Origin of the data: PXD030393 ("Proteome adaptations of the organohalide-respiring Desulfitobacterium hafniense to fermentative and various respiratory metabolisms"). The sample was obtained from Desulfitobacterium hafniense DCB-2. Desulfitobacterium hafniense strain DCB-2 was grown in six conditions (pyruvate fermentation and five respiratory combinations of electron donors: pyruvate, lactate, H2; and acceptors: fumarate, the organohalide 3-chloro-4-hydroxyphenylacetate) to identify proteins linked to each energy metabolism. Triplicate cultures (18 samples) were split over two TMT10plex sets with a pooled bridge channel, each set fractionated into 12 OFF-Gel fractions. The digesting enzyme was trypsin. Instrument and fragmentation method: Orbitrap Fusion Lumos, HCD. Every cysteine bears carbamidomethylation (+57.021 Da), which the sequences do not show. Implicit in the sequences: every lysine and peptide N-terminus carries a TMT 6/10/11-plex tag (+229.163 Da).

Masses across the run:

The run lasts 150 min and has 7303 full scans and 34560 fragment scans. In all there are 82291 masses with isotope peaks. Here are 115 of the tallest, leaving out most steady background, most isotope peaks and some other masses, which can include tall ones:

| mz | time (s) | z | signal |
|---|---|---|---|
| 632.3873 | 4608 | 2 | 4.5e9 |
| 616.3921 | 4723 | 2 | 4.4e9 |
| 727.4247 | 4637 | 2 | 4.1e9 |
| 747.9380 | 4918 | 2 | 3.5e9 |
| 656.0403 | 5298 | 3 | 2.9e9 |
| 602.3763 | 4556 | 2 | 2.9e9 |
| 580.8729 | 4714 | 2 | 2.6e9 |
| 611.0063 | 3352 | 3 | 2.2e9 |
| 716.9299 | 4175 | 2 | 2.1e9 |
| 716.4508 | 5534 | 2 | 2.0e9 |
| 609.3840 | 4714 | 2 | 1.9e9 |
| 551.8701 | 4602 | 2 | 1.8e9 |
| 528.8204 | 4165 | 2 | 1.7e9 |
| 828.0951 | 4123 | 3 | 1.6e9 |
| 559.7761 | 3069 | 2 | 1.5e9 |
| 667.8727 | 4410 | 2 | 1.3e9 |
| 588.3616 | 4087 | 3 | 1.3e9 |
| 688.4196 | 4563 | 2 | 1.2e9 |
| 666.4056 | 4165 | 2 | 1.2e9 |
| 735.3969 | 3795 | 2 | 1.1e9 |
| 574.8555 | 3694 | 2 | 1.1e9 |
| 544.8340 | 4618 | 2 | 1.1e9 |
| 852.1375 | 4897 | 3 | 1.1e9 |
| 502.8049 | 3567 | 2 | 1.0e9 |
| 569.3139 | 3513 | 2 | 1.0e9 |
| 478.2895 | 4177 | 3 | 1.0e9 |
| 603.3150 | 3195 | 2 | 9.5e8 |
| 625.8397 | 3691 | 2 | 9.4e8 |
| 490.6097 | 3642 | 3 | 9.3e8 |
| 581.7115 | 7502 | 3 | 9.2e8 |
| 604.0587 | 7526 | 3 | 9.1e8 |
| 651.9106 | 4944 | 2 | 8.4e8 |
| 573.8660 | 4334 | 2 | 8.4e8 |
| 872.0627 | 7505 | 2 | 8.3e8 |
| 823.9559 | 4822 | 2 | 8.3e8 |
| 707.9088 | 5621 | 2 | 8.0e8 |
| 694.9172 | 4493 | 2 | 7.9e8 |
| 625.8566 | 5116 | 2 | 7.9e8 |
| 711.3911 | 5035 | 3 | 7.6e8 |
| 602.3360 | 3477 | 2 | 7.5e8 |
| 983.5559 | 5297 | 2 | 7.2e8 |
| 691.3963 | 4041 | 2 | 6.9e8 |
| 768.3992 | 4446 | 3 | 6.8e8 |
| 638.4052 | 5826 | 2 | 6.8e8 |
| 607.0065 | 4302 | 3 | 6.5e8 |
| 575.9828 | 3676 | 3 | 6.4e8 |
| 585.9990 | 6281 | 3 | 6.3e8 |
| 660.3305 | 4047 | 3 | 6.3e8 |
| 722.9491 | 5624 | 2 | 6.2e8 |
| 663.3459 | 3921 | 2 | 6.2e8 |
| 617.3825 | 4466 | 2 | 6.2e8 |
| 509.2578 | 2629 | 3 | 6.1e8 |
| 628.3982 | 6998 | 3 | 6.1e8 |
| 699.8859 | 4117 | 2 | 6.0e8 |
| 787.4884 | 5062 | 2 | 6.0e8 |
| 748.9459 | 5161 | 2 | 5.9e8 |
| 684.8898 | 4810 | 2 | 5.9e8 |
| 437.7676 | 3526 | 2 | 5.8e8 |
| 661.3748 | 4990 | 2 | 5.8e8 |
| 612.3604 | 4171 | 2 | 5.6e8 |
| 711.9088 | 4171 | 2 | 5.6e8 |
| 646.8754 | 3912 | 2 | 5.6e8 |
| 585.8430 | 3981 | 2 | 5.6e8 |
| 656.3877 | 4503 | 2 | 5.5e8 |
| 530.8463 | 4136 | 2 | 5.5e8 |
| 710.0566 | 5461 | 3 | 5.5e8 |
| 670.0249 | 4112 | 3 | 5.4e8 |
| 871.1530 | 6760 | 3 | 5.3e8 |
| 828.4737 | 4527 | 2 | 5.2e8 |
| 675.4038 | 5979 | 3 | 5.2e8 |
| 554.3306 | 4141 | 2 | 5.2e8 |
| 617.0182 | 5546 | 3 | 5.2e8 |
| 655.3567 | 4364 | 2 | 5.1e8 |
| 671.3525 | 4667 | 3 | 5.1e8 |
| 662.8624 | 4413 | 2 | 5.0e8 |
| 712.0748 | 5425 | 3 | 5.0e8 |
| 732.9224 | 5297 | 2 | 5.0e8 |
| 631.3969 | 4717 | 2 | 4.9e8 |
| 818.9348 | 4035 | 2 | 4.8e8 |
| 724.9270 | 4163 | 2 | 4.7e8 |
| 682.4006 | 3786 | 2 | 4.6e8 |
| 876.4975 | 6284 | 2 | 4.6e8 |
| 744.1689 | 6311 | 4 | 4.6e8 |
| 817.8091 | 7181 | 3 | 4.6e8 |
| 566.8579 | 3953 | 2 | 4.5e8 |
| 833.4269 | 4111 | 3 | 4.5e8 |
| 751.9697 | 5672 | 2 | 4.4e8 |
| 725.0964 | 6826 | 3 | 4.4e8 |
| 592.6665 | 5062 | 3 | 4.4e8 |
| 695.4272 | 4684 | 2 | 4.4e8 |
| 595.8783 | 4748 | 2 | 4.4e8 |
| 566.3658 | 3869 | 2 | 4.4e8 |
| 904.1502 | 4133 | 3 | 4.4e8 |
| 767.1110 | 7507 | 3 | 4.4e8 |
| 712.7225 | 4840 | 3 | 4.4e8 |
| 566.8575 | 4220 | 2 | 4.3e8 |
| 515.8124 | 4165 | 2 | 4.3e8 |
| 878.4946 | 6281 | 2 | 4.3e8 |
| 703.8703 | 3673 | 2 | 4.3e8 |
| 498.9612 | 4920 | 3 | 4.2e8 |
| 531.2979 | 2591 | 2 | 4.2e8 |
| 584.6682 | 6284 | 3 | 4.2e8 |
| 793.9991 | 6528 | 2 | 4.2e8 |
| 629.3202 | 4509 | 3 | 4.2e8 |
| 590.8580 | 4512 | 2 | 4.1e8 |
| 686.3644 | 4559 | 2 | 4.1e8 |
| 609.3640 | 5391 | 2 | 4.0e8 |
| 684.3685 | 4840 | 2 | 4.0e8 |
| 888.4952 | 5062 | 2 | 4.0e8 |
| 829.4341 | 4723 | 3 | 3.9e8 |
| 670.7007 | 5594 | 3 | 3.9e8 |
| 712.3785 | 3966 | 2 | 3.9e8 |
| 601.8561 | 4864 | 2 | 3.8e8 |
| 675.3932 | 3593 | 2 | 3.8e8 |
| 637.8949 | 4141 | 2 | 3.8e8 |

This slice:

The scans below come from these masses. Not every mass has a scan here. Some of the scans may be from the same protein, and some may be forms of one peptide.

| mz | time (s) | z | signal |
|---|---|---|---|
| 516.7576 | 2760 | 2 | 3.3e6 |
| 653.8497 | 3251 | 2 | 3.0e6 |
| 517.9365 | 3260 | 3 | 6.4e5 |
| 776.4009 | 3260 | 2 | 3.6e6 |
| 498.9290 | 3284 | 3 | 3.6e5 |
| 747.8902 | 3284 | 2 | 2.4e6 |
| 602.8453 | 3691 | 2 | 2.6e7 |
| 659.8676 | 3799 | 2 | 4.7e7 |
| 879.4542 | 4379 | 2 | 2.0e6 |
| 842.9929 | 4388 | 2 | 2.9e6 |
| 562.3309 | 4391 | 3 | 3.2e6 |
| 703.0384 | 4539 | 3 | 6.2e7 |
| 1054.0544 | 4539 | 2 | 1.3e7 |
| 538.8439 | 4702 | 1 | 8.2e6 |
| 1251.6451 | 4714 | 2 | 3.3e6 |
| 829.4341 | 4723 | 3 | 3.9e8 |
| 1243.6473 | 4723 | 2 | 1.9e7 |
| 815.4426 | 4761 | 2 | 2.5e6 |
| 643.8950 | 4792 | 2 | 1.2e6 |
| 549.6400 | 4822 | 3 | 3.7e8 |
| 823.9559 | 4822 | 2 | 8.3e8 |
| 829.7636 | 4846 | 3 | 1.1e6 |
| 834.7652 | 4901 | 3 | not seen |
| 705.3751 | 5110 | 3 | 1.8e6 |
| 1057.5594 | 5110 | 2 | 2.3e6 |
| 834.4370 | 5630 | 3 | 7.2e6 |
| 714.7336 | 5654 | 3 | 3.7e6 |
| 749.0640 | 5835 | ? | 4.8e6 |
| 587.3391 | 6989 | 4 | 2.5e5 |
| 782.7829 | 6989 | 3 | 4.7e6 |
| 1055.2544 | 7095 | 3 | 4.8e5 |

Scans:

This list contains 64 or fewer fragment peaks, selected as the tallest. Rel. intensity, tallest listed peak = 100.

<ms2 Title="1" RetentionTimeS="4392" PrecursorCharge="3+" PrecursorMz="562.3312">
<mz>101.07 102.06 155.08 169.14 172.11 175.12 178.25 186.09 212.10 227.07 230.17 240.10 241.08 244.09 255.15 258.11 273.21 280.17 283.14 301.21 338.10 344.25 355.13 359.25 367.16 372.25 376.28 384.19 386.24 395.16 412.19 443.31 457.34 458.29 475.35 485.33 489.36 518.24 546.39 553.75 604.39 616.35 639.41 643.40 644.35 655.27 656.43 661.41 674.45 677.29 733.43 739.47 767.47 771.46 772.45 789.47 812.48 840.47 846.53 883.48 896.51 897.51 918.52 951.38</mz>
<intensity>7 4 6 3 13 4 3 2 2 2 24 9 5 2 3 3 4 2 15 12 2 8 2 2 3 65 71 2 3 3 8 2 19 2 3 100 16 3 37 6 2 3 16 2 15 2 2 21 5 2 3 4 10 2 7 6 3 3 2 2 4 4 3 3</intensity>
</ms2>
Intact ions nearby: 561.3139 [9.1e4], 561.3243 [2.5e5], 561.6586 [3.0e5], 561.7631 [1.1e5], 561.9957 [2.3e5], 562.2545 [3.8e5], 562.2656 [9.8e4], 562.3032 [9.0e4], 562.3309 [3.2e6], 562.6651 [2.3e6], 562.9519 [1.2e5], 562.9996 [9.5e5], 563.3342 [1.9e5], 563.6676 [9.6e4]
Putative peptide: AAIPGQEQDGIK, 0.99
Assigned peaks: y1 at 376.28, y2 at 489.36, y3 at 546.39, y4 at 661.41, y5 at 789.47, y6 at 918.52, b1 at 301.21, b2 at 372.25, b3 at 485.33, b5 at 639.41, b6 at 767.47, b7 at 896.51, y1-17 at 359.25, y4-18 at 643.40, y5-18 at 771.46, y5-17 at 772.45, y5-18^2+ at 386.24, a1 at 273.21, a2 at 344.25, a3 at 457.34, a6 at 739.47, int(PG) at 155.08, int(GQ) at 186.09, int(QE-18) at 240.10, int(QD) at 244.09, int(QE) at 258.11, int(PGQ) at 283.14, int(PGQE) at 412.19, int(PGQEQD) at 655.27, imm(Q) at 101.07, imm(E) at 102.06, tag ion at 230.17, b7 isotope at 897.51

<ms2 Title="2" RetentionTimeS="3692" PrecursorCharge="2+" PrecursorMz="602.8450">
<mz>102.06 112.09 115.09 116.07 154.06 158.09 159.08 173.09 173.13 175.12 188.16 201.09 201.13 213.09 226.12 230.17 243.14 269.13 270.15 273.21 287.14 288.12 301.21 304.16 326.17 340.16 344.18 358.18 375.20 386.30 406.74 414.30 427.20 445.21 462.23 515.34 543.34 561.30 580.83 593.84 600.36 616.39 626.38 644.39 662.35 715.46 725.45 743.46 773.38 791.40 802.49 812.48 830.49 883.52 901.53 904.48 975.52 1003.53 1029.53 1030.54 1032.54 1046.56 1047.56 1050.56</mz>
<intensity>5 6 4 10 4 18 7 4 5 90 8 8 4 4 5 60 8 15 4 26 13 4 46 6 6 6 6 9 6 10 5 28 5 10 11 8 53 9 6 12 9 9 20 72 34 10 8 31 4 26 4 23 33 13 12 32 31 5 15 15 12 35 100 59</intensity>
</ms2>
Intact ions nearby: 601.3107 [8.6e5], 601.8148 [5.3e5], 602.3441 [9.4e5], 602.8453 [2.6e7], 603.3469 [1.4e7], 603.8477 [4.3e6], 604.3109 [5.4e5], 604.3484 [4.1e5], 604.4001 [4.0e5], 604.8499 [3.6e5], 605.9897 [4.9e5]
Putative peptide: AIETVSAER, 0.99
Assigned peaks: y1 at 175.12, y2 at 304.16, y3 at 375.20, y4 at 462.23, y5 at 561.30, y6 at 662.35, y7 at 791.40, y8 at 904.48, b1 at 301.21, b2 at 414.30, b3 at 543.34, b4 at 644.39, b5 at 743.46, b6 at 830.49, b7 at 901.53, y1-17 at 158.09, y2-17 at 287.14, y3-17 at 358.18, y4-17 at 445.21, y7-18 at 773.38, b4-18 at 626.38, b5-18 at 725.45, b6-18 at 812.48, b7-18 at 883.52, a1 at 273.21, a2 at 386.30, a3 at 515.34, a4 at 616.39, a5 at 715.46, a6 at 802.49, p-18^2+ at 593.84, int(SA) at 159.08, int(AE-28) at 173.09, int(TV-28) at 173.13, int(AE) at 201.09, int(TV) at 201.13, int(IE) at 243.14, int(SAE) at 288.12, int(IET-18) at 326.17, int(IET) at 344.18, imm(E) at 102.06, imm(R-17) at 112.09, tag ion at 230.17

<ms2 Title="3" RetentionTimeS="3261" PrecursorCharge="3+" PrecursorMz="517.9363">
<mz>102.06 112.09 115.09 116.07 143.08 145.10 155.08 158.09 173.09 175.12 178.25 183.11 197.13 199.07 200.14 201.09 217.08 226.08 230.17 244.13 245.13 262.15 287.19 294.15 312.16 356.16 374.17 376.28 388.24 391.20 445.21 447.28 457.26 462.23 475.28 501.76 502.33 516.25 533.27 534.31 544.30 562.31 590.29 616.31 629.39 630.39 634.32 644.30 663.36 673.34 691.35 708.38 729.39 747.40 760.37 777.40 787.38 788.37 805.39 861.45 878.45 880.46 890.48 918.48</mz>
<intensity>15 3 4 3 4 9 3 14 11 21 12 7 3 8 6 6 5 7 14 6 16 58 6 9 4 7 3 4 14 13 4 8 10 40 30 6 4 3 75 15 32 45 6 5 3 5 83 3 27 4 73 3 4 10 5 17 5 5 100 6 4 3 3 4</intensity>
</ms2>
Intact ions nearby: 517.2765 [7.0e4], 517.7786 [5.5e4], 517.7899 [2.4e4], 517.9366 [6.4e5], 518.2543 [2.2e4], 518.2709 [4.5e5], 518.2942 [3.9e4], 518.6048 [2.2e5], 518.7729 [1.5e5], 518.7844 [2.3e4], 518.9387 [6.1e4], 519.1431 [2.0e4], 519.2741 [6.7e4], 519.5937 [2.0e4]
Putative peptide: GTSSENLTAAESR, 0.99
Assigned peaks: y1 at 175.12, y2 at 262.15, y3 at 391.20, y4 at 462.23, y5 at 533.27, y6 at 634.32, y7 at 747.40, y8 at 861.45, b1 at 287.19, b2 at 388.24, b3 at 475.28, b4 at 562.31, b5 at 691.35, b6 at 805.39, b7 at 918.48, y1-17 at 158.09, y2-17 at 245.13, y3-17 at 374.17, y4-17 at 445.21, y5-17 at 516.25, y6-18 at 616.31, y7-18 at 729.39, b3-18 at 457.26, b4-18 at 544.30, b5-18 at 673.34, b6-18 at 787.38, b6-17 at 788.37, a3 at 447.28, a4 at 534.31, a5 at 663.36, a6 at 777.40, a7 at 890.48, int(AA-28) at 115.09, int(AA) at 143.08, int(TA-28) at 145.10, int(TA-18) at 155.08, int(TA) at 173.09, int(SE-18) at 199.07, int(AE) at 201.09, int(SE) at 217.08, int(TAA) at 244.13, imm(E) at 102.06, imm(R-17) at 112.09, tag ion at 230.17

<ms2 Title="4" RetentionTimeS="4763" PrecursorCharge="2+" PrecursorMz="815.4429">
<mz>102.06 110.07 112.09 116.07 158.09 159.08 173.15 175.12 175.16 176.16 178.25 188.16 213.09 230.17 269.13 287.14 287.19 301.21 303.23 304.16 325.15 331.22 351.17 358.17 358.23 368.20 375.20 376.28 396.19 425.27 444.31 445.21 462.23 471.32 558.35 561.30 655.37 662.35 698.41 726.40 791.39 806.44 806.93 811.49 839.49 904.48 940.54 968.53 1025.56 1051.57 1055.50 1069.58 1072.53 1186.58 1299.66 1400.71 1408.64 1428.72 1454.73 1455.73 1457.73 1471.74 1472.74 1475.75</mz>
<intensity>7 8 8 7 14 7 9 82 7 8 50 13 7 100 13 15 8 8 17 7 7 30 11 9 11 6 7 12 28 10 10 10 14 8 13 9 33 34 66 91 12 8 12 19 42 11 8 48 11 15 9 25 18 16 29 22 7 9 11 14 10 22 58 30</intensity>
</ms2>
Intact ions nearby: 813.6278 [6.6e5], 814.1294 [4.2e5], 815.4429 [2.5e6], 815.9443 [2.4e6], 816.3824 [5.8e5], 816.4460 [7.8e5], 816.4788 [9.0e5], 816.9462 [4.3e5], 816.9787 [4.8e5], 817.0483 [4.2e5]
Against scan 2, the neutral mass is about 425.20 Da heavier. The peaks in common include that scan's y1, y2, y3, y4, y5, y6, y7 and y8. Moved by the same mass: that scan's b1 to 726.40 (b5 here), b2 to 839.49 (b6 here), b3 to 968.53 (b7 here), b4 to 1069.58 (b8 here).
Putative peptide: TINN[-17.0265]AIETVSAER, 0.75 or other, 0.25
Assigned peaks: y1 at 175.12, y2 at 304.16, y3 at 375.20, y4 at 462.23, y5 at 561.30, y6 at 662.35, y7 at 791.39, y8 at 904.48, y10 at 1072.53, y11 at 1186.58, y12 at 1299.66, b1 at 331.22, b2 at 444.31, b3 at 558.35, b4 at 655.37, b5 at 726.40, b6 at 839.49, b7 at 968.53, b8 at 1069.58, y1-17 at 158.09, y2-17 at 287.14, y3-17 at 358.17, y4-17 at 445.21, y10-17 at 1055.50, b8-18 at 1051.57, a1 at 303.23, a5 at 698.41, a6 at 811.49, a7 at 940.54, p-18^2+ at 806.44, p-17^2+ at 806.93, int(SA) at 159.08, int(INN[-17.0265]) at 325.15, int(INN[-17.0265]A) at 396.19, imm(E) at 102.06, imm(R-17) at 112.09, tag ion at 230.17

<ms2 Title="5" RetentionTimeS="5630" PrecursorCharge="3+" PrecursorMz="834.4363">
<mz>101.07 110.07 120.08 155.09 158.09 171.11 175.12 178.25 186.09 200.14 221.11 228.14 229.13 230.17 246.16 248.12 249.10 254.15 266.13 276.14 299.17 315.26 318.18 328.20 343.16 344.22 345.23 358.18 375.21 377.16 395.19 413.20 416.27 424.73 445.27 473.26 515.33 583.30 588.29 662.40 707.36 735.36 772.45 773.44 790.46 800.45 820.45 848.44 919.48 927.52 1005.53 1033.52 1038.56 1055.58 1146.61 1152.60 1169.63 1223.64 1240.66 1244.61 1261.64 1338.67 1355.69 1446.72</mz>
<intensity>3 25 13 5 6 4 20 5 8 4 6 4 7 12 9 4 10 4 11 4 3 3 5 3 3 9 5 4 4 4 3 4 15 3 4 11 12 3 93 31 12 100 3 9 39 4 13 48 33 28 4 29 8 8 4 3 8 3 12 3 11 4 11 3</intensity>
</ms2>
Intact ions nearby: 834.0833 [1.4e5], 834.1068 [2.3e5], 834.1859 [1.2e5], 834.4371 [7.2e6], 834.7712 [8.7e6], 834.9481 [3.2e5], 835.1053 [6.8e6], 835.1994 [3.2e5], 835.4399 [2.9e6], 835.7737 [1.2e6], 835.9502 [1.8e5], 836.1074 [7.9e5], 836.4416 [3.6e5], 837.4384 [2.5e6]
Putative peptide: NEDFIANLDANQHQFVAVAR, 0.99
Assigned peaks: y1 at 175.12, y2 at 246.16, y3 at 345.23, y4 at 416.27, y5 at 515.33, y6 at 662.40, y7 at 790.46, y8 at 927.52, y9 at 1055.58, y10 at 1169.63, y11 at 1240.66, y12 at 1355.69, b1 at 344.22, b2 at 473.26, b3 at 588.29, b4 at 735.36, b5 at 848.44, b6 at 919.48, b7 at 1033.52, b8 at 1146.61, b9 at 1261.64, b11 at 1446.72, y1-17 at 158.09, y2-17 at 229.13, y3-17 at 328.20, y7-17 at 773.44, y9-17 at 1038.56, y10-17 at 1152.60, y11-17 at 1223.64, y12-17 at 1338.67, b9-17 at 1244.61, a2 at 445.27, a4 at 707.36, a5 at 820.45, a7 at 1005.53, int(VA) at 171.11, int(AN) at 186.09, int(NL-28) at 200.14, int(NL) at 228.14, int(QH) at 266.13, int(QF) at 276.14, int(IAN) at 299.17, int(FVA) at 318.18, int(NLD) at 343.16, int(QFV) at 375.21, int(HQF) at 413.20, imm(Q) at 101.07, imm(H) at 110.07, imm(F) at 120.08, tag ion at 230.17

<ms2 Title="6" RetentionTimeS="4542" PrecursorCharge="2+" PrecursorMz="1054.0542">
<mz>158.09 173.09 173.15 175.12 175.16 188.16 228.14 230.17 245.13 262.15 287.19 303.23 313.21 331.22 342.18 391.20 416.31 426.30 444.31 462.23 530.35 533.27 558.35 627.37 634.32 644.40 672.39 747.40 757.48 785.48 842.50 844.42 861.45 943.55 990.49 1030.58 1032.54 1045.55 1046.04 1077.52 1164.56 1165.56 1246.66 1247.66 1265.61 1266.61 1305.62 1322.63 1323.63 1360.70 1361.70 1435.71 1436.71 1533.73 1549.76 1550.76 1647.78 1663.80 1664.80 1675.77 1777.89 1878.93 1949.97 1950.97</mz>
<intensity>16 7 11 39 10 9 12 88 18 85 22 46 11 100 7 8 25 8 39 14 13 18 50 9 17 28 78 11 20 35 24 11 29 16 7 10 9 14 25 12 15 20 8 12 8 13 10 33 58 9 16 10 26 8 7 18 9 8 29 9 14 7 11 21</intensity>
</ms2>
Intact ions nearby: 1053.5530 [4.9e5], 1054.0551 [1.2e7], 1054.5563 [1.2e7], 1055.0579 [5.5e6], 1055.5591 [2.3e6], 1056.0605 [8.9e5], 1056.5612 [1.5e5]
Relative to scan 3, this peptide measures about 555.31 Da heavier. Recurring here: scan 3's y1, y2, y3, y4, y5, y6, y7 and y8. Shifted by that mass: scan 3's b1 to 842.50 (b6 here), b2 to 943.55 (b7 here), b3 to 1030.58 (b8 here), b5 to 1246.66 (b10 here), b6 to 1360.70 (b11 here).
Putative peptide: TINNLGTSSENLTAAESR, 0.99
Assigned peaks: y1 at 175.12, y2 at 262.15, y3 at 391.20, y4 at 462.23, y5 at 533.27, y6 at 634.32, y7 at 747.40, y8 at 861.45, y9 at 990.49, y10 at 1077.52, y11 at 1164.56, y12 at 1265.61, y13 at 1322.63, y14 at 1435.71, y15 at 1549.76, y16 at 1663.80, b1 at 331.22, b2 at 444.31, b3 at 558.35, b4 at 672.39, b5 at 785.48, b6 at 842.50, b7 at 943.55, b8 at 1030.58, b10 at 1246.66, b11 at 1360.70, y1-17 at 158.09, y2-17 at 245.13, y8-17 at 844.42, b2-18 at 426.30, a1 at 303.23, a2 at 416.31, a3 at 530.35, a4 at 644.40, a5 at 757.48, p-17^2+ at 1045.55, int(TA) at 173.09, int(IN) at 228.14, int(INN) at 342.18, tag ion at 230.17, p-17^2+ isotope at 1046.04, y11 isotope at 1165.56, b10 isotope at 1247.66

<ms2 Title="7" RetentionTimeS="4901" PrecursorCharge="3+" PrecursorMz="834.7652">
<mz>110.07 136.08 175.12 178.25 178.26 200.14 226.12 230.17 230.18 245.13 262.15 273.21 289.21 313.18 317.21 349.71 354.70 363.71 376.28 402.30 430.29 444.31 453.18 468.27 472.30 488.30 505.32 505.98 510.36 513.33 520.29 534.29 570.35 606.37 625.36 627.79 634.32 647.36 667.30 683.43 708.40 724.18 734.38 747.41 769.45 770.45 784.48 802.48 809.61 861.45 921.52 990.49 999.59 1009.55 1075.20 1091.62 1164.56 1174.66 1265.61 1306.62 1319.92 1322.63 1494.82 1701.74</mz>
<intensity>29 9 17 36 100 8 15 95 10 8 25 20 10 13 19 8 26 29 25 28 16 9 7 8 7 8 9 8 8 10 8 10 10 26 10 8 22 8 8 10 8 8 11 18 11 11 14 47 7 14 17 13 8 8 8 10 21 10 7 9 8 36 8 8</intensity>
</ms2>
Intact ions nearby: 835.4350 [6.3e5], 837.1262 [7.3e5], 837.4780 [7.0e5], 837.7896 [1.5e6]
Against scan 6, the neutral mass is about 395.18 Da heavier. Shared peaks include scan 6's y2, y6, y7, y8, y9, y11, y12 and y13.
Putative peptide: LEH[+15.9949]TINNLGTSSENLTAAESR, 0.70 or other, 0.30
Assigned peaks: y1 at 175.12, y2 at 262.15, y6 at 634.32, y7 at 747.41, y8 at 861.45, y9 at 990.49, y11 at 1164.56, y12 at 1265.61, y13 at 1322.63, b2 at 472.30, b3 at 625.36, b3^2+ at 313.18, b4^2+ at 363.71, b7^2+ at 534.29, y2-17 at 245.13, b4-18 at 708.40, b4-18^2+ at 354.70, b6-18^2+ at 468.27, a2 at 444.31, imm(H) at 110.07, tag ion at 230.17

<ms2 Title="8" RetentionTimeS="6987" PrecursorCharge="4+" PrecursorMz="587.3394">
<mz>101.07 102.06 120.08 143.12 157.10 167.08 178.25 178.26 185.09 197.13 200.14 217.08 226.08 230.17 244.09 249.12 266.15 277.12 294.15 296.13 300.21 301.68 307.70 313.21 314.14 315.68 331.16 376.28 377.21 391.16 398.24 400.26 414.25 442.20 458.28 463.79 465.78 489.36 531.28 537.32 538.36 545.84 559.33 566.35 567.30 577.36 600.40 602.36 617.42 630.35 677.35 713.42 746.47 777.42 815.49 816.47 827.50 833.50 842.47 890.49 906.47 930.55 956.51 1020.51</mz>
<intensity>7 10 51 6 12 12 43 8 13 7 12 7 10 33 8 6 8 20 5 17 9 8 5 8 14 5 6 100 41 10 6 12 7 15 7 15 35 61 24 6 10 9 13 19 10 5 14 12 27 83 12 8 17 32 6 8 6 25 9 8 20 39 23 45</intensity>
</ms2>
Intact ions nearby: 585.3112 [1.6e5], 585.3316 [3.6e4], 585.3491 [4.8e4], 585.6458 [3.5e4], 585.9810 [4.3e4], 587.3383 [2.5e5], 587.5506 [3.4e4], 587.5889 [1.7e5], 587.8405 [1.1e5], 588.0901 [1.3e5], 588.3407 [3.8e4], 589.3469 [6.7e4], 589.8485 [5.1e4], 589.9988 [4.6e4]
Putative peptide: M[+15.9949]PGVFENILGIPSEQLK, 0.99
Assigned peaks: y1 at 376.28, y2 at 489.36, y3 at 617.42, y4 at 746.47, y5 at 833.50, y6 at 930.55, y6^2+ at 465.78, b1 at 377.21, b3 at 531.28, b4 at 630.35, b5 at 777.42, b6 at 906.47, b7 at 1020.51, y3-17 at 600.40, y5-18 at 815.49, y5-17 at 816.47, b4-64 at 566.35, b5-64 at 713.42, b6-64 at 842.47, b7-64 at 956.51, a4 at 602.36, int(GV) at 157.10, int(PS-18) at 167.08, int(PS) at 185.09, int(SE) at 217.08, int(EN-18) at 226.08, int(EN) at 244.09, int(FE-28) at 249.12, int(FE) at 277.12, int(PSE-18) at 296.13, int(PSE) at 314.14, int(FEN) at 391.16, int(NILG) at 398.24, int(PSEQ) at 442.20, imm(Q) at 101.07, imm(E) at 102.06, imm(F) at 120.08, tag ion at 230.17

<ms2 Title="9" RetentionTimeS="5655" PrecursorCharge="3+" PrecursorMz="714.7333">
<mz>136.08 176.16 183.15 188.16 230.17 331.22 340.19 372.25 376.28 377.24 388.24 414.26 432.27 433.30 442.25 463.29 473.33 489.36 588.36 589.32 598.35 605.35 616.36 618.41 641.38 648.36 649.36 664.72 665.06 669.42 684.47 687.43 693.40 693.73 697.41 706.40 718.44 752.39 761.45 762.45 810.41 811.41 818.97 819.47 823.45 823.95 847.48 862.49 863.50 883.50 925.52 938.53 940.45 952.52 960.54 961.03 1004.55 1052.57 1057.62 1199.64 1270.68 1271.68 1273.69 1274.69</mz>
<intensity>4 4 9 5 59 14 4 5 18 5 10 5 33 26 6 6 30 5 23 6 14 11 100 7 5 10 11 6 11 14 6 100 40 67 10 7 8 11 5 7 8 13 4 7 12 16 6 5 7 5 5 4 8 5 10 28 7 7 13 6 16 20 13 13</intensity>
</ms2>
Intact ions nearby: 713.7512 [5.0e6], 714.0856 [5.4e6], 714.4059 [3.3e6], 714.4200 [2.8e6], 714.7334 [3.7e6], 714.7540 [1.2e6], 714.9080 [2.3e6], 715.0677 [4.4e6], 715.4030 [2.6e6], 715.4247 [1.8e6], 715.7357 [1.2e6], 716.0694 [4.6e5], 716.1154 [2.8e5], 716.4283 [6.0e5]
Putative peptide: M[+15.9949]EFYIRPIEIGDGK, 0.90
Assigned peaks: y1 at 376.28, y2 at 433.30, y4 at 605.35, y5 at 718.44, y6 at 847.48, y8 at 1057.62, y12^2+ at 818.97, y13^2+ at 883.50, b8^2+ at 648.36, b2-64 at 442.25, b3-64 at 589.32, b4-64 at 752.39, p-64^3+ at 693.40, imm(Y) at 136.08, tag ion at 230.17, p-64^3+ isotope at 693.73, y12^2+ isotope at 819.47

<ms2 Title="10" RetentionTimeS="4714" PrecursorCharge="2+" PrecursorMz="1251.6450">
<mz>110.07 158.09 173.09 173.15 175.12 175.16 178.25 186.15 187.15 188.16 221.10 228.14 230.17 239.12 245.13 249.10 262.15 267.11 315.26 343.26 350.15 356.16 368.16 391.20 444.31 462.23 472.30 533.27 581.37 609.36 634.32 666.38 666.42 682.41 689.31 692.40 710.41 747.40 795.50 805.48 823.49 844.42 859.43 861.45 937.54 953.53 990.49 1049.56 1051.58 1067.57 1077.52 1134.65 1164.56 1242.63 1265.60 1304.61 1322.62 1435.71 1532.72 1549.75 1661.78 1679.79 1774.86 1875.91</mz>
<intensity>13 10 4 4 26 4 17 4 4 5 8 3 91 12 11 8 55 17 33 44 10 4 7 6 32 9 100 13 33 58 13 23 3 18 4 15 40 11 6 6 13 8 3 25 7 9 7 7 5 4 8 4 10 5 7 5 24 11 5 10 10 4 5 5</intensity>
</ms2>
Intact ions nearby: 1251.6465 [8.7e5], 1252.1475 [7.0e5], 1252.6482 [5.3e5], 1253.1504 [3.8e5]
Putative peptide: unidentified

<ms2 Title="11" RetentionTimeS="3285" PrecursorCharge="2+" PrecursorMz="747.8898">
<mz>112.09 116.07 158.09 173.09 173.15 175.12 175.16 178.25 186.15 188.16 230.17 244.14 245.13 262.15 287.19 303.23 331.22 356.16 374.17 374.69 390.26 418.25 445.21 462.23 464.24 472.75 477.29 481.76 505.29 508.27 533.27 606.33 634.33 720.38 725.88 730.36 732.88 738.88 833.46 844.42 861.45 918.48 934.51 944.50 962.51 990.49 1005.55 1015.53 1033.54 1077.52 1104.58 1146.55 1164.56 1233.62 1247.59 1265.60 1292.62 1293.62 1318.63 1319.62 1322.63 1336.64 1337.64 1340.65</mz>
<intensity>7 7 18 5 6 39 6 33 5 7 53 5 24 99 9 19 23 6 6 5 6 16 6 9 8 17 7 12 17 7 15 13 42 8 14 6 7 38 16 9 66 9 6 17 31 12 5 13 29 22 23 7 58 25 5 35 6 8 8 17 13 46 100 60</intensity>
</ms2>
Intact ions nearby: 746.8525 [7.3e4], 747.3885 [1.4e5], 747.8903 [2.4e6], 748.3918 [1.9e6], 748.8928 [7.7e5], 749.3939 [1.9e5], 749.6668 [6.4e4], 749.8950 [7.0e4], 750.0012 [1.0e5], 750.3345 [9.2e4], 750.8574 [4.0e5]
Compared with scan 3, this peptide measures about 57.02 Da lighter. The peaks in common include that scan's y1, y2, y4 and y5. Shifted by that mass: scan 3's b2 to 331.22 (b1 here), b3 to 418.25 (b2 here), b4 to 505.29 (b3 here), b5 to 634.33 (b4 here), b7 to 861.45 (b6 here).
Putative peptide: TSSENLTAAESR, 0.99
Assigned peaks: y1 at 175.12, y2 at 262.15, y4 at 462.23, y5 at 533.27, y9 at 990.49, y10 at 1077.52, y11 at 1164.56, b1 at 331.22, b2 at 418.25, b3 at 505.29, b4 at 634.33, b6 at 861.45, b7 at 962.51, b8 at 1033.54, b9 at 1104.58, b10 at 1233.62, y1-17 at 158.09, y2-18 at 244.14, y2-17 at 245.13, y3-17 at 374.17, y4-17 at 445.21, y11-18 at 1146.55, b5-18 at 730.36, b7-18 at 944.50, b8-18 at 1015.53, a1 at 303.23, a2 at 390.26, a3 at 477.29, a4 at 606.33, a6 at 833.46, a7 at 934.51, a8 at 1005.55, p-18^2+ at 738.88, int(TA) at 173.09, imm(R-17) at 112.09, tag ion at 230.17

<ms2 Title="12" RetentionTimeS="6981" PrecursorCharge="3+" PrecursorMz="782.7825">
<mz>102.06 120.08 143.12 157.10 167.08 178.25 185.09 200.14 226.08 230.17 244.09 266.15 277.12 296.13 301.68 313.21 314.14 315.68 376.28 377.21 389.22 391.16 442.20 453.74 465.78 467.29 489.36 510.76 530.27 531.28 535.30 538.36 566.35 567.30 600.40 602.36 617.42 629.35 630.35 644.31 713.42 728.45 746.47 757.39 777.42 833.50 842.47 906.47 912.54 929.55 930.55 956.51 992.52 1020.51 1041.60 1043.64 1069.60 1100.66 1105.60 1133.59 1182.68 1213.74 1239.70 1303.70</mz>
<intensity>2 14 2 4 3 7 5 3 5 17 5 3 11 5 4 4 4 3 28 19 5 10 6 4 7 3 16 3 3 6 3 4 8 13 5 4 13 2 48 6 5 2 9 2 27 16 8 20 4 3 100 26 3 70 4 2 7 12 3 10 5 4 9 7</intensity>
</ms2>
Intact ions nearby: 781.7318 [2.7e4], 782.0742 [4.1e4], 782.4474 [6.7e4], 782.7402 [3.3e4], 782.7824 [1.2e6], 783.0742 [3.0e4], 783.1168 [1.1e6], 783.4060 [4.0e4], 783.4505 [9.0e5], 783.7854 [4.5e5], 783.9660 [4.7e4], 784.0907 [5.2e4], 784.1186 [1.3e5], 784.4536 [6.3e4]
Same neutral mass as scan 8, in a different charge state and at about the same time. Shared peaks include scan 8's b7, y1, y2, y3, y4, y5, y6 and y6^2+.
Putative peptide: M[+15.9949]PGVFENILGIPSEQLK, 0.99
Assigned peaks: y1 at 376.28, y2 at 489.36, y3 at 617.42, y4 at 746.47, y5 at 833.50, y6 at 930.55, y6^2+ at 465.78, y7 at 1043.64, y8 at 1100.66, y9 at 1213.74, b1 at 377.21, b3 at 531.28, b4 at 630.35, b5 at 777.42, b6 at 906.47, b7 at 1020.51, b8 at 1133.59, b10 at 1303.70, y3-17 at 600.40, y4-18 at 728.45, y6-18 at 912.54, b3-64 at 467.29, b4-64 at 566.35, b5-64 at 713.42, b6-64 at 842.47, b7-64 at 956.51, b8-64 at 1069.60, b9-64 at 1182.68, b10-64 at 1239.70, a4 at 602.36, a7 at 992.52, a8 at 1105.60, int(GV) at 157.10, int(PS-18) at 167.08, int(PS) at 185.09, int(EN-18) at 226.08, int(EN) at 244.09, int(FE) at 277.12, int(PSE-18) at 296.13, int(PSE) at 314.14, int(FEN) at 391.16, int(PSEQ) at 442.20, int(PGVFE) at 530.27, int(PGVFEN) at 644.31, imm(E) at 102.06, imm(F) at 120.08, tag ion at 230.17

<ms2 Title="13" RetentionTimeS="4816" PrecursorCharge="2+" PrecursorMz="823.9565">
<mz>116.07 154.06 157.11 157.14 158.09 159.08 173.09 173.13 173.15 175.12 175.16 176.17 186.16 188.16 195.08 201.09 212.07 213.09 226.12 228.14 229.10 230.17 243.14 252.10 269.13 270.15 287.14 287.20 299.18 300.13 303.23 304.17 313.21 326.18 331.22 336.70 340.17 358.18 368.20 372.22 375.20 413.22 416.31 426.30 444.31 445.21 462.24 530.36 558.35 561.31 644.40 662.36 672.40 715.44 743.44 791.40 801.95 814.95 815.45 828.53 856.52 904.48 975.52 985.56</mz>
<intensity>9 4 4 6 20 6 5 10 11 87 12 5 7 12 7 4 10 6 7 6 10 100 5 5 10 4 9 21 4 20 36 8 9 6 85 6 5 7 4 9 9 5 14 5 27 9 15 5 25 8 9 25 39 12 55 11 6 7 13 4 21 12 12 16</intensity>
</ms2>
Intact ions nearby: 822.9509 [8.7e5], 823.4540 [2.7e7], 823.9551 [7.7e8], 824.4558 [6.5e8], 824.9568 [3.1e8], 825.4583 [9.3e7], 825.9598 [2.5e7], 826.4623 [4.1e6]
Compared with scan 2, the neutral mass is about 442.22 Da heavier. The peaks in common include scan 2's y1, y2, y3, y4, y5, y6, y7 and y8. Shifted by that mass: scan 2's b1 to 743.44 (b5 here), b2 to 856.52 (b6 here), b3 to 985.56 (b7 here).
Putative peptide: TINNAIETVSAER, 0.99
Assigned peaks: y1 at 175.12, y2 at 304.17, y3 at 375.20, y4 at 462.24, y5 at 561.31, y6 at 662.36, y7 at 791.40, y8 at 904.48, y9 at 975.52, b1 at 331.22, b2 at 444.31, b3 at 558.35, b4 at 672.40, b5 at 743.44, b6 at 856.52, b7 at 985.56, y1-18 at 157.11, y1-17 at 158.09, y2-17 at 287.14, y3-17 at 358.18, y4-17 at 445.21, b2-18 at 426.30, a1 at 303.23, a2 at 416.31, a3 at 530.36, a4 at 644.40, a5 at 715.44, a6 at 828.53, p-18^2+ at 814.95, p-17^2+ at 815.45, int(SA) at 159.08, int(AE-28) at 173.09, int(AE) at 201.09, int(IN) at 228.14, int(NN) at 229.10, int(IE) at 243.14, int(NAI) at 299.18, int(NNA) at 300.13, int(INNA) at 413.22, tag ion at 230.17

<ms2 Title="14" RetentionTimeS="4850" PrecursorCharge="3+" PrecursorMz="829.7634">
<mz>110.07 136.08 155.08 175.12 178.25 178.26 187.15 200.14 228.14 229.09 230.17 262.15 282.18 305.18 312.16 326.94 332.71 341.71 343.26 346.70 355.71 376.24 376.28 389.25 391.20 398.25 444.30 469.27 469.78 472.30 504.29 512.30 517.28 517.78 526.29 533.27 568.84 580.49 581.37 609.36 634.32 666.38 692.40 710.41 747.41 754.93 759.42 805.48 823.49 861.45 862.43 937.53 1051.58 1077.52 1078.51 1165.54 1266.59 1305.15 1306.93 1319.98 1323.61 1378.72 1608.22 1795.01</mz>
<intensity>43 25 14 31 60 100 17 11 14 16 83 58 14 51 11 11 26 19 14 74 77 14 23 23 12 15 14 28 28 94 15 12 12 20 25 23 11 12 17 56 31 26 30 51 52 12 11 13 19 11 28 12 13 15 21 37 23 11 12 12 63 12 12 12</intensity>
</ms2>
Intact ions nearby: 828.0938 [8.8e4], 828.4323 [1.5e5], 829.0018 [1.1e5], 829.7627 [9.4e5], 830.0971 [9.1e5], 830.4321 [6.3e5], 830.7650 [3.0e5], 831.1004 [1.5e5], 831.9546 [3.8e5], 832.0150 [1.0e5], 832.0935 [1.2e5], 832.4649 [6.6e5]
Compared with scan 6, the neutral mass is about 380.17 Da heavier. Recurring here: scan 6's y1, y2, y3, y5, y6 and y7.
Putative peptide: LEHTINNLGTSSEN[+0.9840]LTAAESR, 0.98
Assigned peaks: y1 at 175.12, y2 at 262.15, y3 at 391.20, y5 at 533.27, y6 at 634.32, y7 at 747.41, y8 at 862.43, y10 at 1078.51, y11 at 1165.54, y12 at 1266.59, y13 at 1323.61, b1 at 343.26, b2 at 472.30, b3 at 609.36, b3^2+ at 305.18, b4 at 710.41, b4^2+ at 355.71, b5 at 823.49, b6^2+ at 469.27, b7 at 1051.58, b7^2+ at 526.29, b4-18 at 692.40, b4-18^2+ at 346.70, b5-18 at 805.48, b7-18^2+ at 517.28, b7-17^2+ at 517.78, a2 at 444.30, a3 at 581.37, int(IN-28) at 200.14, int(IN) at 228.14, int(NN) at 229.09, imm(H) at 110.07, tag ion at 230.17, b6^2+ isotope at 469.78

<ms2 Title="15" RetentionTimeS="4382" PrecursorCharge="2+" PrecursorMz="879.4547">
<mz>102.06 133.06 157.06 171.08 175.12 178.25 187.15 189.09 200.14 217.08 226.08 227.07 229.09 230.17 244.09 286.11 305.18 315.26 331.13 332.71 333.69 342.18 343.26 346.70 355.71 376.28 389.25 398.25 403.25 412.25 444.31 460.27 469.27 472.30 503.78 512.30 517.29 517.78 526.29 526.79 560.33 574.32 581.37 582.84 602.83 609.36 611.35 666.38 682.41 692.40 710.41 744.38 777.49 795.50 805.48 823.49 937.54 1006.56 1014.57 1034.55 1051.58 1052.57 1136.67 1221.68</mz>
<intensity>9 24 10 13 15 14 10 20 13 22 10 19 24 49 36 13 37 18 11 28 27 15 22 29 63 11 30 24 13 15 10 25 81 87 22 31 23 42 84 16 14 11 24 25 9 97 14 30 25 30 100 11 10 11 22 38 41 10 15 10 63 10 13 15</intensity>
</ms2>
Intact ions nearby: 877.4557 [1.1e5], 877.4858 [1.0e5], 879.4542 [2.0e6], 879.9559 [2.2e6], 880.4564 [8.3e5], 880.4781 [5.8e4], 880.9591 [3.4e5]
Relative to scan 14, the neutral mass is about 729.37 Da lighter. Recurring here: that scan's b1, b2, b3, b4, b5, b7 and b7^2+. Shifted by that mass: scan 14's y8 to 133.06 (y1 here).
Putative peptide: LEHTINNLGTSSEN, 0.99
Assigned peaks: y1 at 133.06, b1 at 343.26, b2 at 472.30, b3 at 609.36, b4 at 710.41, b5 at 823.49, b6 at 937.54, b7 at 1051.58, b7^2+ at 526.29, b8^2+ at 582.84, b9 at 1221.68, b9^2+ at 611.35, y2-18 at 244.09, y3-18 at 331.13, b4-18 at 692.40, b5-18 at 805.48, b7-17 at 1034.55, b7-18^2+ at 517.29, b7-17^2+ at 517.78, b8-17^2+ at 574.32, b9-17^2+ at 602.83, a1 at 315.26, a2 at 444.31, a3 at 581.37, a4 at 682.41, a5 at 795.50, int(TS-18) at 171.08, int(TS) at 189.09, int(SE) at 217.08, int(NN) at 229.09, int(INN) at 342.18, imm(E) at 102.06, tag ion at 230.17

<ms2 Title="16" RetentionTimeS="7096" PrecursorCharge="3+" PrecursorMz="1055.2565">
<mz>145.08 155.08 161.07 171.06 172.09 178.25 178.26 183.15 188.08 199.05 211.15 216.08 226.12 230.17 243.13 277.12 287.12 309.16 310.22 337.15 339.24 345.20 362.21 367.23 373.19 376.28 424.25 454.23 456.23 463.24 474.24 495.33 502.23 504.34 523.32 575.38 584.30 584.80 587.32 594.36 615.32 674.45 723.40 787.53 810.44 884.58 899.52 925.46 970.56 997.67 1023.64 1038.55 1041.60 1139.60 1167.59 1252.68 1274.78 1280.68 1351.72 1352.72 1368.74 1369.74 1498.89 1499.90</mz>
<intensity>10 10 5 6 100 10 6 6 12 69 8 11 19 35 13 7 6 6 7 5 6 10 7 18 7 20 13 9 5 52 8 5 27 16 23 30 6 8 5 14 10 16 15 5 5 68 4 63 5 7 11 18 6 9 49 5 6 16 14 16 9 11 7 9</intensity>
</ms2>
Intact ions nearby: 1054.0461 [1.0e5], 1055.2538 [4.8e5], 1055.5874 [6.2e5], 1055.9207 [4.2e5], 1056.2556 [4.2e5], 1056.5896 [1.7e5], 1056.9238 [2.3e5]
Putative peptide: NNILSQAAQAM[+15.9949]LAQANQQPQGVLQLLR, 0.60 or other, 0.40
Assigned peaks: y9 at 1023.64, b6 at 899.52, b7 at 970.56, b8 at 1041.60, tag ion at 230.17

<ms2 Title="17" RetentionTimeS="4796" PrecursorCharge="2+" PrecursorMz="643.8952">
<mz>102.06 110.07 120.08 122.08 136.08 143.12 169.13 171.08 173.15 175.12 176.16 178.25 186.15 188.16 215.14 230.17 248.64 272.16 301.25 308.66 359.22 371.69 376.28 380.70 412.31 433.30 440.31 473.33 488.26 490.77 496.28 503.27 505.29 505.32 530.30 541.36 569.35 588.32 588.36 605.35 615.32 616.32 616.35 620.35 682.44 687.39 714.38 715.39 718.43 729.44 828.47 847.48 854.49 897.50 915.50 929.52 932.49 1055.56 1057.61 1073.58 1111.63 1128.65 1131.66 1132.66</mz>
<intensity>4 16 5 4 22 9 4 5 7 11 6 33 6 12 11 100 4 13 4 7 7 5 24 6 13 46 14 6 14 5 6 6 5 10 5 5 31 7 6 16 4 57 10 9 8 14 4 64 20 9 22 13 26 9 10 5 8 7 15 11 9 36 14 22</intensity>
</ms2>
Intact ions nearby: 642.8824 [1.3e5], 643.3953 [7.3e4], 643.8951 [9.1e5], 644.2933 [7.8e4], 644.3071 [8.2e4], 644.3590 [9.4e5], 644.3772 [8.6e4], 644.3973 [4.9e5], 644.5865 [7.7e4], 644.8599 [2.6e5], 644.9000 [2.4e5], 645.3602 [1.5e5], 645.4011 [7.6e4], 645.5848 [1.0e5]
Relative to scan 9, this peptide measures about 855.40 Da lighter. Recurring here: that scan's y1, y2, y4, y5 and y6.
Putative peptide: PIEIGDGK, 0.98
Assigned peaks: y1 at 376.28, y2 at 433.30, y4 at 605.35, y5 at 718.43, y6 at 847.48, b2 at 440.31, b3 at 569.35, b4 at 682.44, b6 at 854.49, y4-17 at 588.32, a2 at 412.31, a3 at 541.36, imm(E) at 102.06, tag ion at 230.17

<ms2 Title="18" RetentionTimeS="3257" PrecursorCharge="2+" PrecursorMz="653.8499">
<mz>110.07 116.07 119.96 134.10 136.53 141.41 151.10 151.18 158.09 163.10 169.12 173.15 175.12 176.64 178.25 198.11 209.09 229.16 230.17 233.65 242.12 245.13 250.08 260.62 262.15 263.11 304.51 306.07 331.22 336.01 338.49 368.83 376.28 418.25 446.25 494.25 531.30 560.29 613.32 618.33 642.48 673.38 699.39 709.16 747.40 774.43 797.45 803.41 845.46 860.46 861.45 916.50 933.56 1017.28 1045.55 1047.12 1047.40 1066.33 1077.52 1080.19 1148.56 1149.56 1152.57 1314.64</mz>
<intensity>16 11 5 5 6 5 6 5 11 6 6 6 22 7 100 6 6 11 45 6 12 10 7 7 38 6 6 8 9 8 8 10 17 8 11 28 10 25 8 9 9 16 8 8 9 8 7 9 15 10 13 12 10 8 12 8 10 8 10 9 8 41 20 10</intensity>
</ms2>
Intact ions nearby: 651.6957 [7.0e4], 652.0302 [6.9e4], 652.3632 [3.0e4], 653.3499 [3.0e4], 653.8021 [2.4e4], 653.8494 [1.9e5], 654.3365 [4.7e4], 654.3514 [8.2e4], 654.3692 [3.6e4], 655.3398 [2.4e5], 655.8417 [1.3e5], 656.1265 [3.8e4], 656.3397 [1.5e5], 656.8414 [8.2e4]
Relative to scan 11, this peptide measures about 188.08 Da lighter. Recurring here: scan 11's y1 and y2. Moved by the same mass: scan 11's b4 to 446.25 (b2 here), b6 to 673.38 (b4 here), b7 to 774.43 (b5 here), b8 to 845.46 (b6 here), b9 to 916.50 (b7 here).
Putative peptide: SENLTAAESR, 0.99
Assigned peaks: y1 at 175.12, y2 at 262.15, y7 at 747.40, y8 at 861.45, b2 at 446.25, b3 at 560.29, b4 at 673.38, b5 at 774.43, b6 at 845.46, b7 at 916.50, b8 at 1045.55, y1-17 at 158.09, y2-17 at 245.13, a2 at 418.25, tag ion at 230.17

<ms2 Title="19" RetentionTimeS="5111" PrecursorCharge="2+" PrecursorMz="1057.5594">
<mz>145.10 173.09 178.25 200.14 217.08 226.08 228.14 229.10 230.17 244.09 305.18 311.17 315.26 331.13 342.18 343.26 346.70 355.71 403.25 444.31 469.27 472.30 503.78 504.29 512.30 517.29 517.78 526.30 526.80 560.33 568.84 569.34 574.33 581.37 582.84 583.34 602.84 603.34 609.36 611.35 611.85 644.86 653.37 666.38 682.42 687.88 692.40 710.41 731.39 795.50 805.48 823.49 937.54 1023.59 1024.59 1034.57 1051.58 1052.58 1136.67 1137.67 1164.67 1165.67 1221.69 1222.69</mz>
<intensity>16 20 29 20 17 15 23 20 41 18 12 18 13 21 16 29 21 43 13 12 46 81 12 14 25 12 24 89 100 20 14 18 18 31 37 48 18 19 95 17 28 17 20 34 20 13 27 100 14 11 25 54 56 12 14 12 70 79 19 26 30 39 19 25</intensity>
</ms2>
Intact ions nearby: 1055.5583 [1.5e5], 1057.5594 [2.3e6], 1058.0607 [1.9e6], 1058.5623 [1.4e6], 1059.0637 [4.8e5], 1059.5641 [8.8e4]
Compared with scan 15, this peptide measures about 356.21 Da heavier. Recurring here: scan 15's b2, b3, b4, b5, b6, b7, b9 and b9^2+.
Putative peptide: LEHTINNLGTSSENLTAA, 0.99
Assigned peaks: b1 at 343.26, b2 at 472.30, b3 at 609.36, b4 at 710.41, b5 at 823.49, b6 at 937.54, b7 at 1051.58, b8 at 1164.67, b9 at 1221.69, b9^2+ at 611.35, b4-18 at 692.40, b5-18 at 805.48, b7-17 at 1034.57, b9-17^2+ at 602.84, a1 at 315.26, a2 at 444.31, a3 at 581.37, a4 at 682.42, a5 at 795.50, a7 at 1023.59, a8 at 1136.67, int(SEN) at 331.13, int(INN) at 342.18, tag ion at 230.17, b9-17^2+ isotope at 603.34, a7 isotope at 1024.59, b7 isotope at 1052.58, a8 isotope at 1137.67, b8 isotope at 1165.67, b9 isotope at 1222.69

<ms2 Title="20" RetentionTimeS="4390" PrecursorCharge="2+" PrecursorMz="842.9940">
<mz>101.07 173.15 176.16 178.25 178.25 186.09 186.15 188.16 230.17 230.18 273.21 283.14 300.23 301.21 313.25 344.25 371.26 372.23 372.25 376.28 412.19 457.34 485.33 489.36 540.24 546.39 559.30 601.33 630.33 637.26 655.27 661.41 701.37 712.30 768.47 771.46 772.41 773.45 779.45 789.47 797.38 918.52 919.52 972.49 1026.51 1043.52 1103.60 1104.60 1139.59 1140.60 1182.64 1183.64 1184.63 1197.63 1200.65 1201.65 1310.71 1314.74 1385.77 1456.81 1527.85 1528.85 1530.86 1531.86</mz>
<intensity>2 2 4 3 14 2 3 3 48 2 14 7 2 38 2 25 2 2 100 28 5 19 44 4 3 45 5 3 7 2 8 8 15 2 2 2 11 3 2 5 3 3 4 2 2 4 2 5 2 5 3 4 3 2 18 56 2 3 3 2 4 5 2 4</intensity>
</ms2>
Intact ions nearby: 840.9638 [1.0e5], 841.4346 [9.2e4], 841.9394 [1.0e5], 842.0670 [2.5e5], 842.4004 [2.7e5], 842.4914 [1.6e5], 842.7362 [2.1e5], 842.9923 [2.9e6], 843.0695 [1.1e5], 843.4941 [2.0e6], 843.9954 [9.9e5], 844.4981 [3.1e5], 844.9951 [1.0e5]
The same neutral mass as scan 1, in a different charge state and at about the same time. Recurring here: scan 1's b2, b3, y1, y2, y3, y4, y5 and y6.
Putative peptide: AAIPGQEQDGIK, 0.99
Assigned peaks: y1 at 376.28, y2 at 489.36, y3 at 546.39, y4 at 661.41, y5 at 789.47, y6 at 918.52, y8 at 1103.60, y9 at 1200.65, b1 at 301.21, b2 at 372.25, b3 at 485.33, b9 at 1139.59, y5-18 at 771.46, y9-18 at 1182.64, a1 at 273.21, a2 at 344.25, a3 at 457.34, int(GQ) at 186.09, int(PGQ) at 283.14, int(PGQE) at 412.19, int(PGQEQ) at 540.24, int(PGQEQD) at 655.27, imm(Q) at 101.07, tag ion at 230.17, y9-18 isotope at 1183.64

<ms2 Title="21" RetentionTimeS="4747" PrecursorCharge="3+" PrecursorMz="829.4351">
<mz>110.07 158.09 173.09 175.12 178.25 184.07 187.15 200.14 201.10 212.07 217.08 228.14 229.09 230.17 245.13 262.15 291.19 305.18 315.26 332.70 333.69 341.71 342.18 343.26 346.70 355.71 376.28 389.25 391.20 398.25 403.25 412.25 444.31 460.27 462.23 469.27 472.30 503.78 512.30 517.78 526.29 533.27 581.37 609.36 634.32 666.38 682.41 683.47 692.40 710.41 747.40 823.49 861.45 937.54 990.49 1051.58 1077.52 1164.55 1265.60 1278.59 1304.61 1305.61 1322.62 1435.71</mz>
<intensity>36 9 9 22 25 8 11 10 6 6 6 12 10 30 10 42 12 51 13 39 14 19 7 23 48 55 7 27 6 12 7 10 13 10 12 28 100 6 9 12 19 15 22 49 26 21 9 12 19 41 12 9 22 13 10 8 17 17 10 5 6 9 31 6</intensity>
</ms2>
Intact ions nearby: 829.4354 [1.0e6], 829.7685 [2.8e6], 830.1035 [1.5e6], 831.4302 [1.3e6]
Compared with scan 14, the neutral mass is about 0.98 Da lighter. The peaks in common include scan 14's b7, b7^2+, y1, y2, y3, y5, y6 and y7. Moved by the same mass: that scan's y8 to 861.45, y10 to 1077.52, y11 to 1164.55, y12 to 1265.60, y13 to 1322.62.
Putative peptide: LEHTINNLGTSSENLTAAESR, 0.99
Assigned peaks: y1 at 175.12, y2 at 262.15, y3 at 391.20, y4 at 462.23, y5 at 533.27, y6 at 634.32, y7 at 747.40, y8 at 861.45, y9 at 990.49, y10 at 1077.52, y11 at 1164.55, y12 at 1265.60, y13 at 1322.62, y14 at 1435.71, b1 at 343.26, b2 at 472.30, b3 at 609.36, b3^2+ at 305.18, b4 at 710.41, b4^2+ at 355.71, b5 at 823.49, b5^2+ at 412.25, b6 at 937.54, b6^2+ at 469.27, b7 at 1051.58, b7^2+ at 526.29, y1-17 at 158.09, y2-17 at 245.13, y13-18 at 1304.61, b4-18 at 692.40, b4-18^2+ at 346.70, b5-18^2+ at 403.25, b6-18^2+ at 460.27, b7-17^2+ at 517.78, a1 at 315.26, a2 at 444.31, a3 at 581.37, a4 at 682.41, int(TA) at 173.09, int(IN-28) at 200.14, int(NN-28) at 201.10, int(SE) at 217.08, int(IN) at 228.14, int(NN) at 229.09, int(INN) at 342.18, imm(H) at 110.07, tag ion at 230.17, y13-18 isotope at 1305.61

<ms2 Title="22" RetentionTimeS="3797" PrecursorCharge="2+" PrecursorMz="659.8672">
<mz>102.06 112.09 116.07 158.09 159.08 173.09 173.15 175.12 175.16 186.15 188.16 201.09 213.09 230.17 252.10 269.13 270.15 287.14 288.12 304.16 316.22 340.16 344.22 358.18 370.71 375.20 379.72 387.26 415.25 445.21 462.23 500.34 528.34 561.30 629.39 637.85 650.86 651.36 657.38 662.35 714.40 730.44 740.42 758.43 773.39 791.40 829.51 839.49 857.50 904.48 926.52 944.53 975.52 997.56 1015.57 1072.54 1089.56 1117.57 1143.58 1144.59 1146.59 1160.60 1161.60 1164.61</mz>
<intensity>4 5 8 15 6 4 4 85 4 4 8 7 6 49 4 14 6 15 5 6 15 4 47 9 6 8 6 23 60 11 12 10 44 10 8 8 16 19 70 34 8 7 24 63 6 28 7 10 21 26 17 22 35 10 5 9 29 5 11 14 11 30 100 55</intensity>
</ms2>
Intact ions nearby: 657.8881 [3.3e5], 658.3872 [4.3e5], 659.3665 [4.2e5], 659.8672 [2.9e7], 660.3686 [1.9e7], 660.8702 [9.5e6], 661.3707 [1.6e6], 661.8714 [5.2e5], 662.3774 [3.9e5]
Against scan 2, this peptide measures about 114.04 Da heavier. Recurring here: that scan's y1, y2, y3, y4, y5, y6, y7 and y8. Moved by the same mass: that scan's b1 to 415.25 (b2 here), b2 to 528.34 (b3 here), b3 to 657.38 (b4 here), b4 to 758.43 (b5 here), b5 to 857.50 (b6 here).
Putative peptide: NAIETVSAER, 0.99
Assigned peaks: y1 at 175.12, y2 at 304.16, y3 at 375.20, y4 at 462.23, y5 at 561.30, y6 at 662.35, y7 at 791.40, y8 at 904.48, y9 at 975.52, b1 at 344.22, b2 at 415.25, b3 at 528.34, b4 at 657.38, b5 at 758.43, b6 at 857.50, b7 at 944.53, b8 at 1015.57, y1-17 at 158.09, y2-17 at 287.14, y3-17 at 358.18, y4-17 at 445.21, y7-18 at 773.39, b5-18 at 740.42, b6-18 at 839.49, b7-18 at 926.52, b8-18 at 997.56, a1 at 316.22, a2 at 387.26, a3 at 500.34, a4 at 629.39, a5 at 730.44, a6 at 829.51, p-18^2+ at 650.86, p-17^2+ at 651.36, int(SA) at 159.08, int(AE-28) at 173.09, int(AE) at 201.09, int(SAE) at 288.12, imm(E) at 102.06, imm(R-17) at 112.09, tag ion at 230.17

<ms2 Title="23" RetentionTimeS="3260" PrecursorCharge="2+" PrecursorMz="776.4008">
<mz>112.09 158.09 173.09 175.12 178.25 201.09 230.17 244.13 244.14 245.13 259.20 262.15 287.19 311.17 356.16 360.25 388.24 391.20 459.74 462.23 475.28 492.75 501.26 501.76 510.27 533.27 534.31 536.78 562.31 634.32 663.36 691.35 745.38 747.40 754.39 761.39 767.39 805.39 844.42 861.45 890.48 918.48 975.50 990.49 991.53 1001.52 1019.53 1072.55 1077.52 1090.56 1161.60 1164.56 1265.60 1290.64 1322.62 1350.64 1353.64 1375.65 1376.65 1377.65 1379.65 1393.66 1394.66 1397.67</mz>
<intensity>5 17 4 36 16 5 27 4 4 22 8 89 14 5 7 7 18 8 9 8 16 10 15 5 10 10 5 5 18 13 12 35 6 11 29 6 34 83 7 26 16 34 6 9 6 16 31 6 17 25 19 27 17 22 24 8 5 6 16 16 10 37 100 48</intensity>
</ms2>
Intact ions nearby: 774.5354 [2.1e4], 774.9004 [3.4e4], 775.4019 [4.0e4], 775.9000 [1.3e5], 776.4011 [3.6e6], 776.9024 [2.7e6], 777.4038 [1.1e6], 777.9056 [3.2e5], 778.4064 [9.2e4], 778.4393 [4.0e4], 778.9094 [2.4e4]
Same neutral mass as scan 3, in a different charge state and at about the same time. Recurring here: that scan's y1, y2, y3, y4, y5, y6, y7 and y8.
Putative peptide: GTSSENLTAAESR, 0.99
Assigned peaks: y1 at 175.12, y2 at 262.15, y3 at 391.20, y4 at 462.23, y5 at 533.27, y6 at 634.32, y7 at 747.40, y8 at 861.45, y9 at 990.49, y10 at 1077.52, y11 at 1164.56, y12 at 1265.60, b1 at 287.19, b2 at 388.24, b3 at 475.28, b4 at 562.31, b5 at 691.35, b6 at 805.39, b7 at 918.48, b8 at 1019.53, b9 at 1090.56, b10 at 1161.60, b11 at 1290.64, y1-17 at 158.09, y2-18 at 244.14, y2-17 at 245.13, y8-17 at 844.42, b8-18 at 1001.52, b9-18 at 1072.55, a1 at 259.20, a2 at 360.25, a4 at 534.31, a5 at 663.36, a7 at 890.48, a8 at 991.53, p-18^2+ at 767.39, int(TA) at 173.09, int(AE) at 201.09, int(TAA) at 244.13, imm(R-17) at 112.09, tag ion at 230.17

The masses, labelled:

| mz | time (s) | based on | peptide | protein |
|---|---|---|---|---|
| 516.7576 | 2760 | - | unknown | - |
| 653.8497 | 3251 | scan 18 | SENLTAAESR | Flagellin (B8FTV4) |
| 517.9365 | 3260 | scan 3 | GTSSENLTAAESR | Flagellin (B8FTV4) |
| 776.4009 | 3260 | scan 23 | GTSSENLTAAESR | Flagellin (B8FTV4) |
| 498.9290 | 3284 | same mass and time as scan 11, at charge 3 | TSSENLTAAESR | Flagellin (B8FTV4) |
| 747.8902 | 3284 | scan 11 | TSSENLTAAESR | Flagellin (B8FTV4) |
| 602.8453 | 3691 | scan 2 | AIETVSAER | Flagellin (B8FTV4) |
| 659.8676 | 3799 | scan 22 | NAIETVSAER | Flagellin (B8FTV4) |
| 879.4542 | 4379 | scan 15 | LEHTINNLGTSSEN | Flagellin (B8FTV4) |
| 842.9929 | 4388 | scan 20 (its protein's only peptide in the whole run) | AAIPGQEQDGIK | Negative regulator of flagellin synthesis (B8FTW2) (rests on one peptide) |
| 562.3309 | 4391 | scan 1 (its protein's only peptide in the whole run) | AAIPGQEQDGIK | Negative regulator of flagellin synthesis (B8FTW2) (rests on one peptide) |
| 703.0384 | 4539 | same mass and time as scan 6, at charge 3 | TINNLGTSSENLTAAESR | Flagellin (B8FTV4) |
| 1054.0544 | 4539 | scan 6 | TINNLGTSSENLTAAESR | Flagellin (B8FTV4) |
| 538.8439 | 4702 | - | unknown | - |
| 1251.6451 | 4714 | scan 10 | unknown | - |
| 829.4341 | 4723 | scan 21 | LEHTINNLGTSSENLTAAESR | Flagellin (B8FTV4) |
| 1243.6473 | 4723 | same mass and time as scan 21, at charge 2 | LEHTINNLGTSSENLTAAESR | Flagellin (B8FTV4) |
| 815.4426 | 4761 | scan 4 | TINN[-17.0265]AIETVSAER (uncertain) | Flagellin (B8FTV4), if the peptide is right |
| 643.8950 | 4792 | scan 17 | PIEIGDGK | GCN5-related N-acetyltransferase (B8G2B5) |
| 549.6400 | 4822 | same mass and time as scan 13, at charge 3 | TINNAIETVSAER | Flagellin (B8FTV4) |
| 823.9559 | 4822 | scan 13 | TINNAIETVSAER | Flagellin (B8FTV4) |
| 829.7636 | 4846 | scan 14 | LEHTINNLGTSSEN[+0.9840]LTAAESR | Flagellin (B8FTV4) |
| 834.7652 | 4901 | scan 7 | LEH[+15.9949]TINNLGTSSENLTAAESR (uncertain) | Flagellin (B8FTV4), if the peptide is right |
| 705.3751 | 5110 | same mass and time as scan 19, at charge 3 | LEHTINNLGTSSENLTAA | Flagellin (B8FTV4) |
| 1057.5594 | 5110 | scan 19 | LEHTINNLGTSSENLTAA | Flagellin (B8FTV4) |
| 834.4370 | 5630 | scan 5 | NEDFIANLDANQHQFVAVAR | GCN5-related N-acetyltransferase (B8G2B5) |
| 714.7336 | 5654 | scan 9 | M[+15.9949]EFYIRPIEIGDGK | GCN5-related N-acetyltransferase (B8G2B5) |
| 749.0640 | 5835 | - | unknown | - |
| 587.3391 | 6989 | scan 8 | M[+15.9949]PGVFENILGIPSEQLK | GCN5-related N-acetyltransferase (B8G2B5) |
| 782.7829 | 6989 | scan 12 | M[+15.9949]PGVFENILGIPSEQLK | GCN5-related N-acetyltransferase (B8G2B5) |
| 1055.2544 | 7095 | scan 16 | NNILSQAAQAM[+15.9949]LAQANQQPQGVLQLLR (uncertain) | Flagellin (B8FTV4), if the peptide is right |

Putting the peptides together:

- Scans 2, 3, 6, 11, 13, 14, 15, 18, 19, 21, 22 and 23: 10 peptides of Flagellin (Dhaf_4189, B8FTV4). These scans cover residues 301-313 and 323-343 of its 385 residues. Scans 4, 7 and 16 may belong here too.
- Scans 5, 8, 9, 12 and 17: 4 peptides of GCN5-related N-acetyltransferase (Dhaf_1377, B8G2B5). These scans cover residues 1-14, 22-38 and 40-59 of its 175 residues.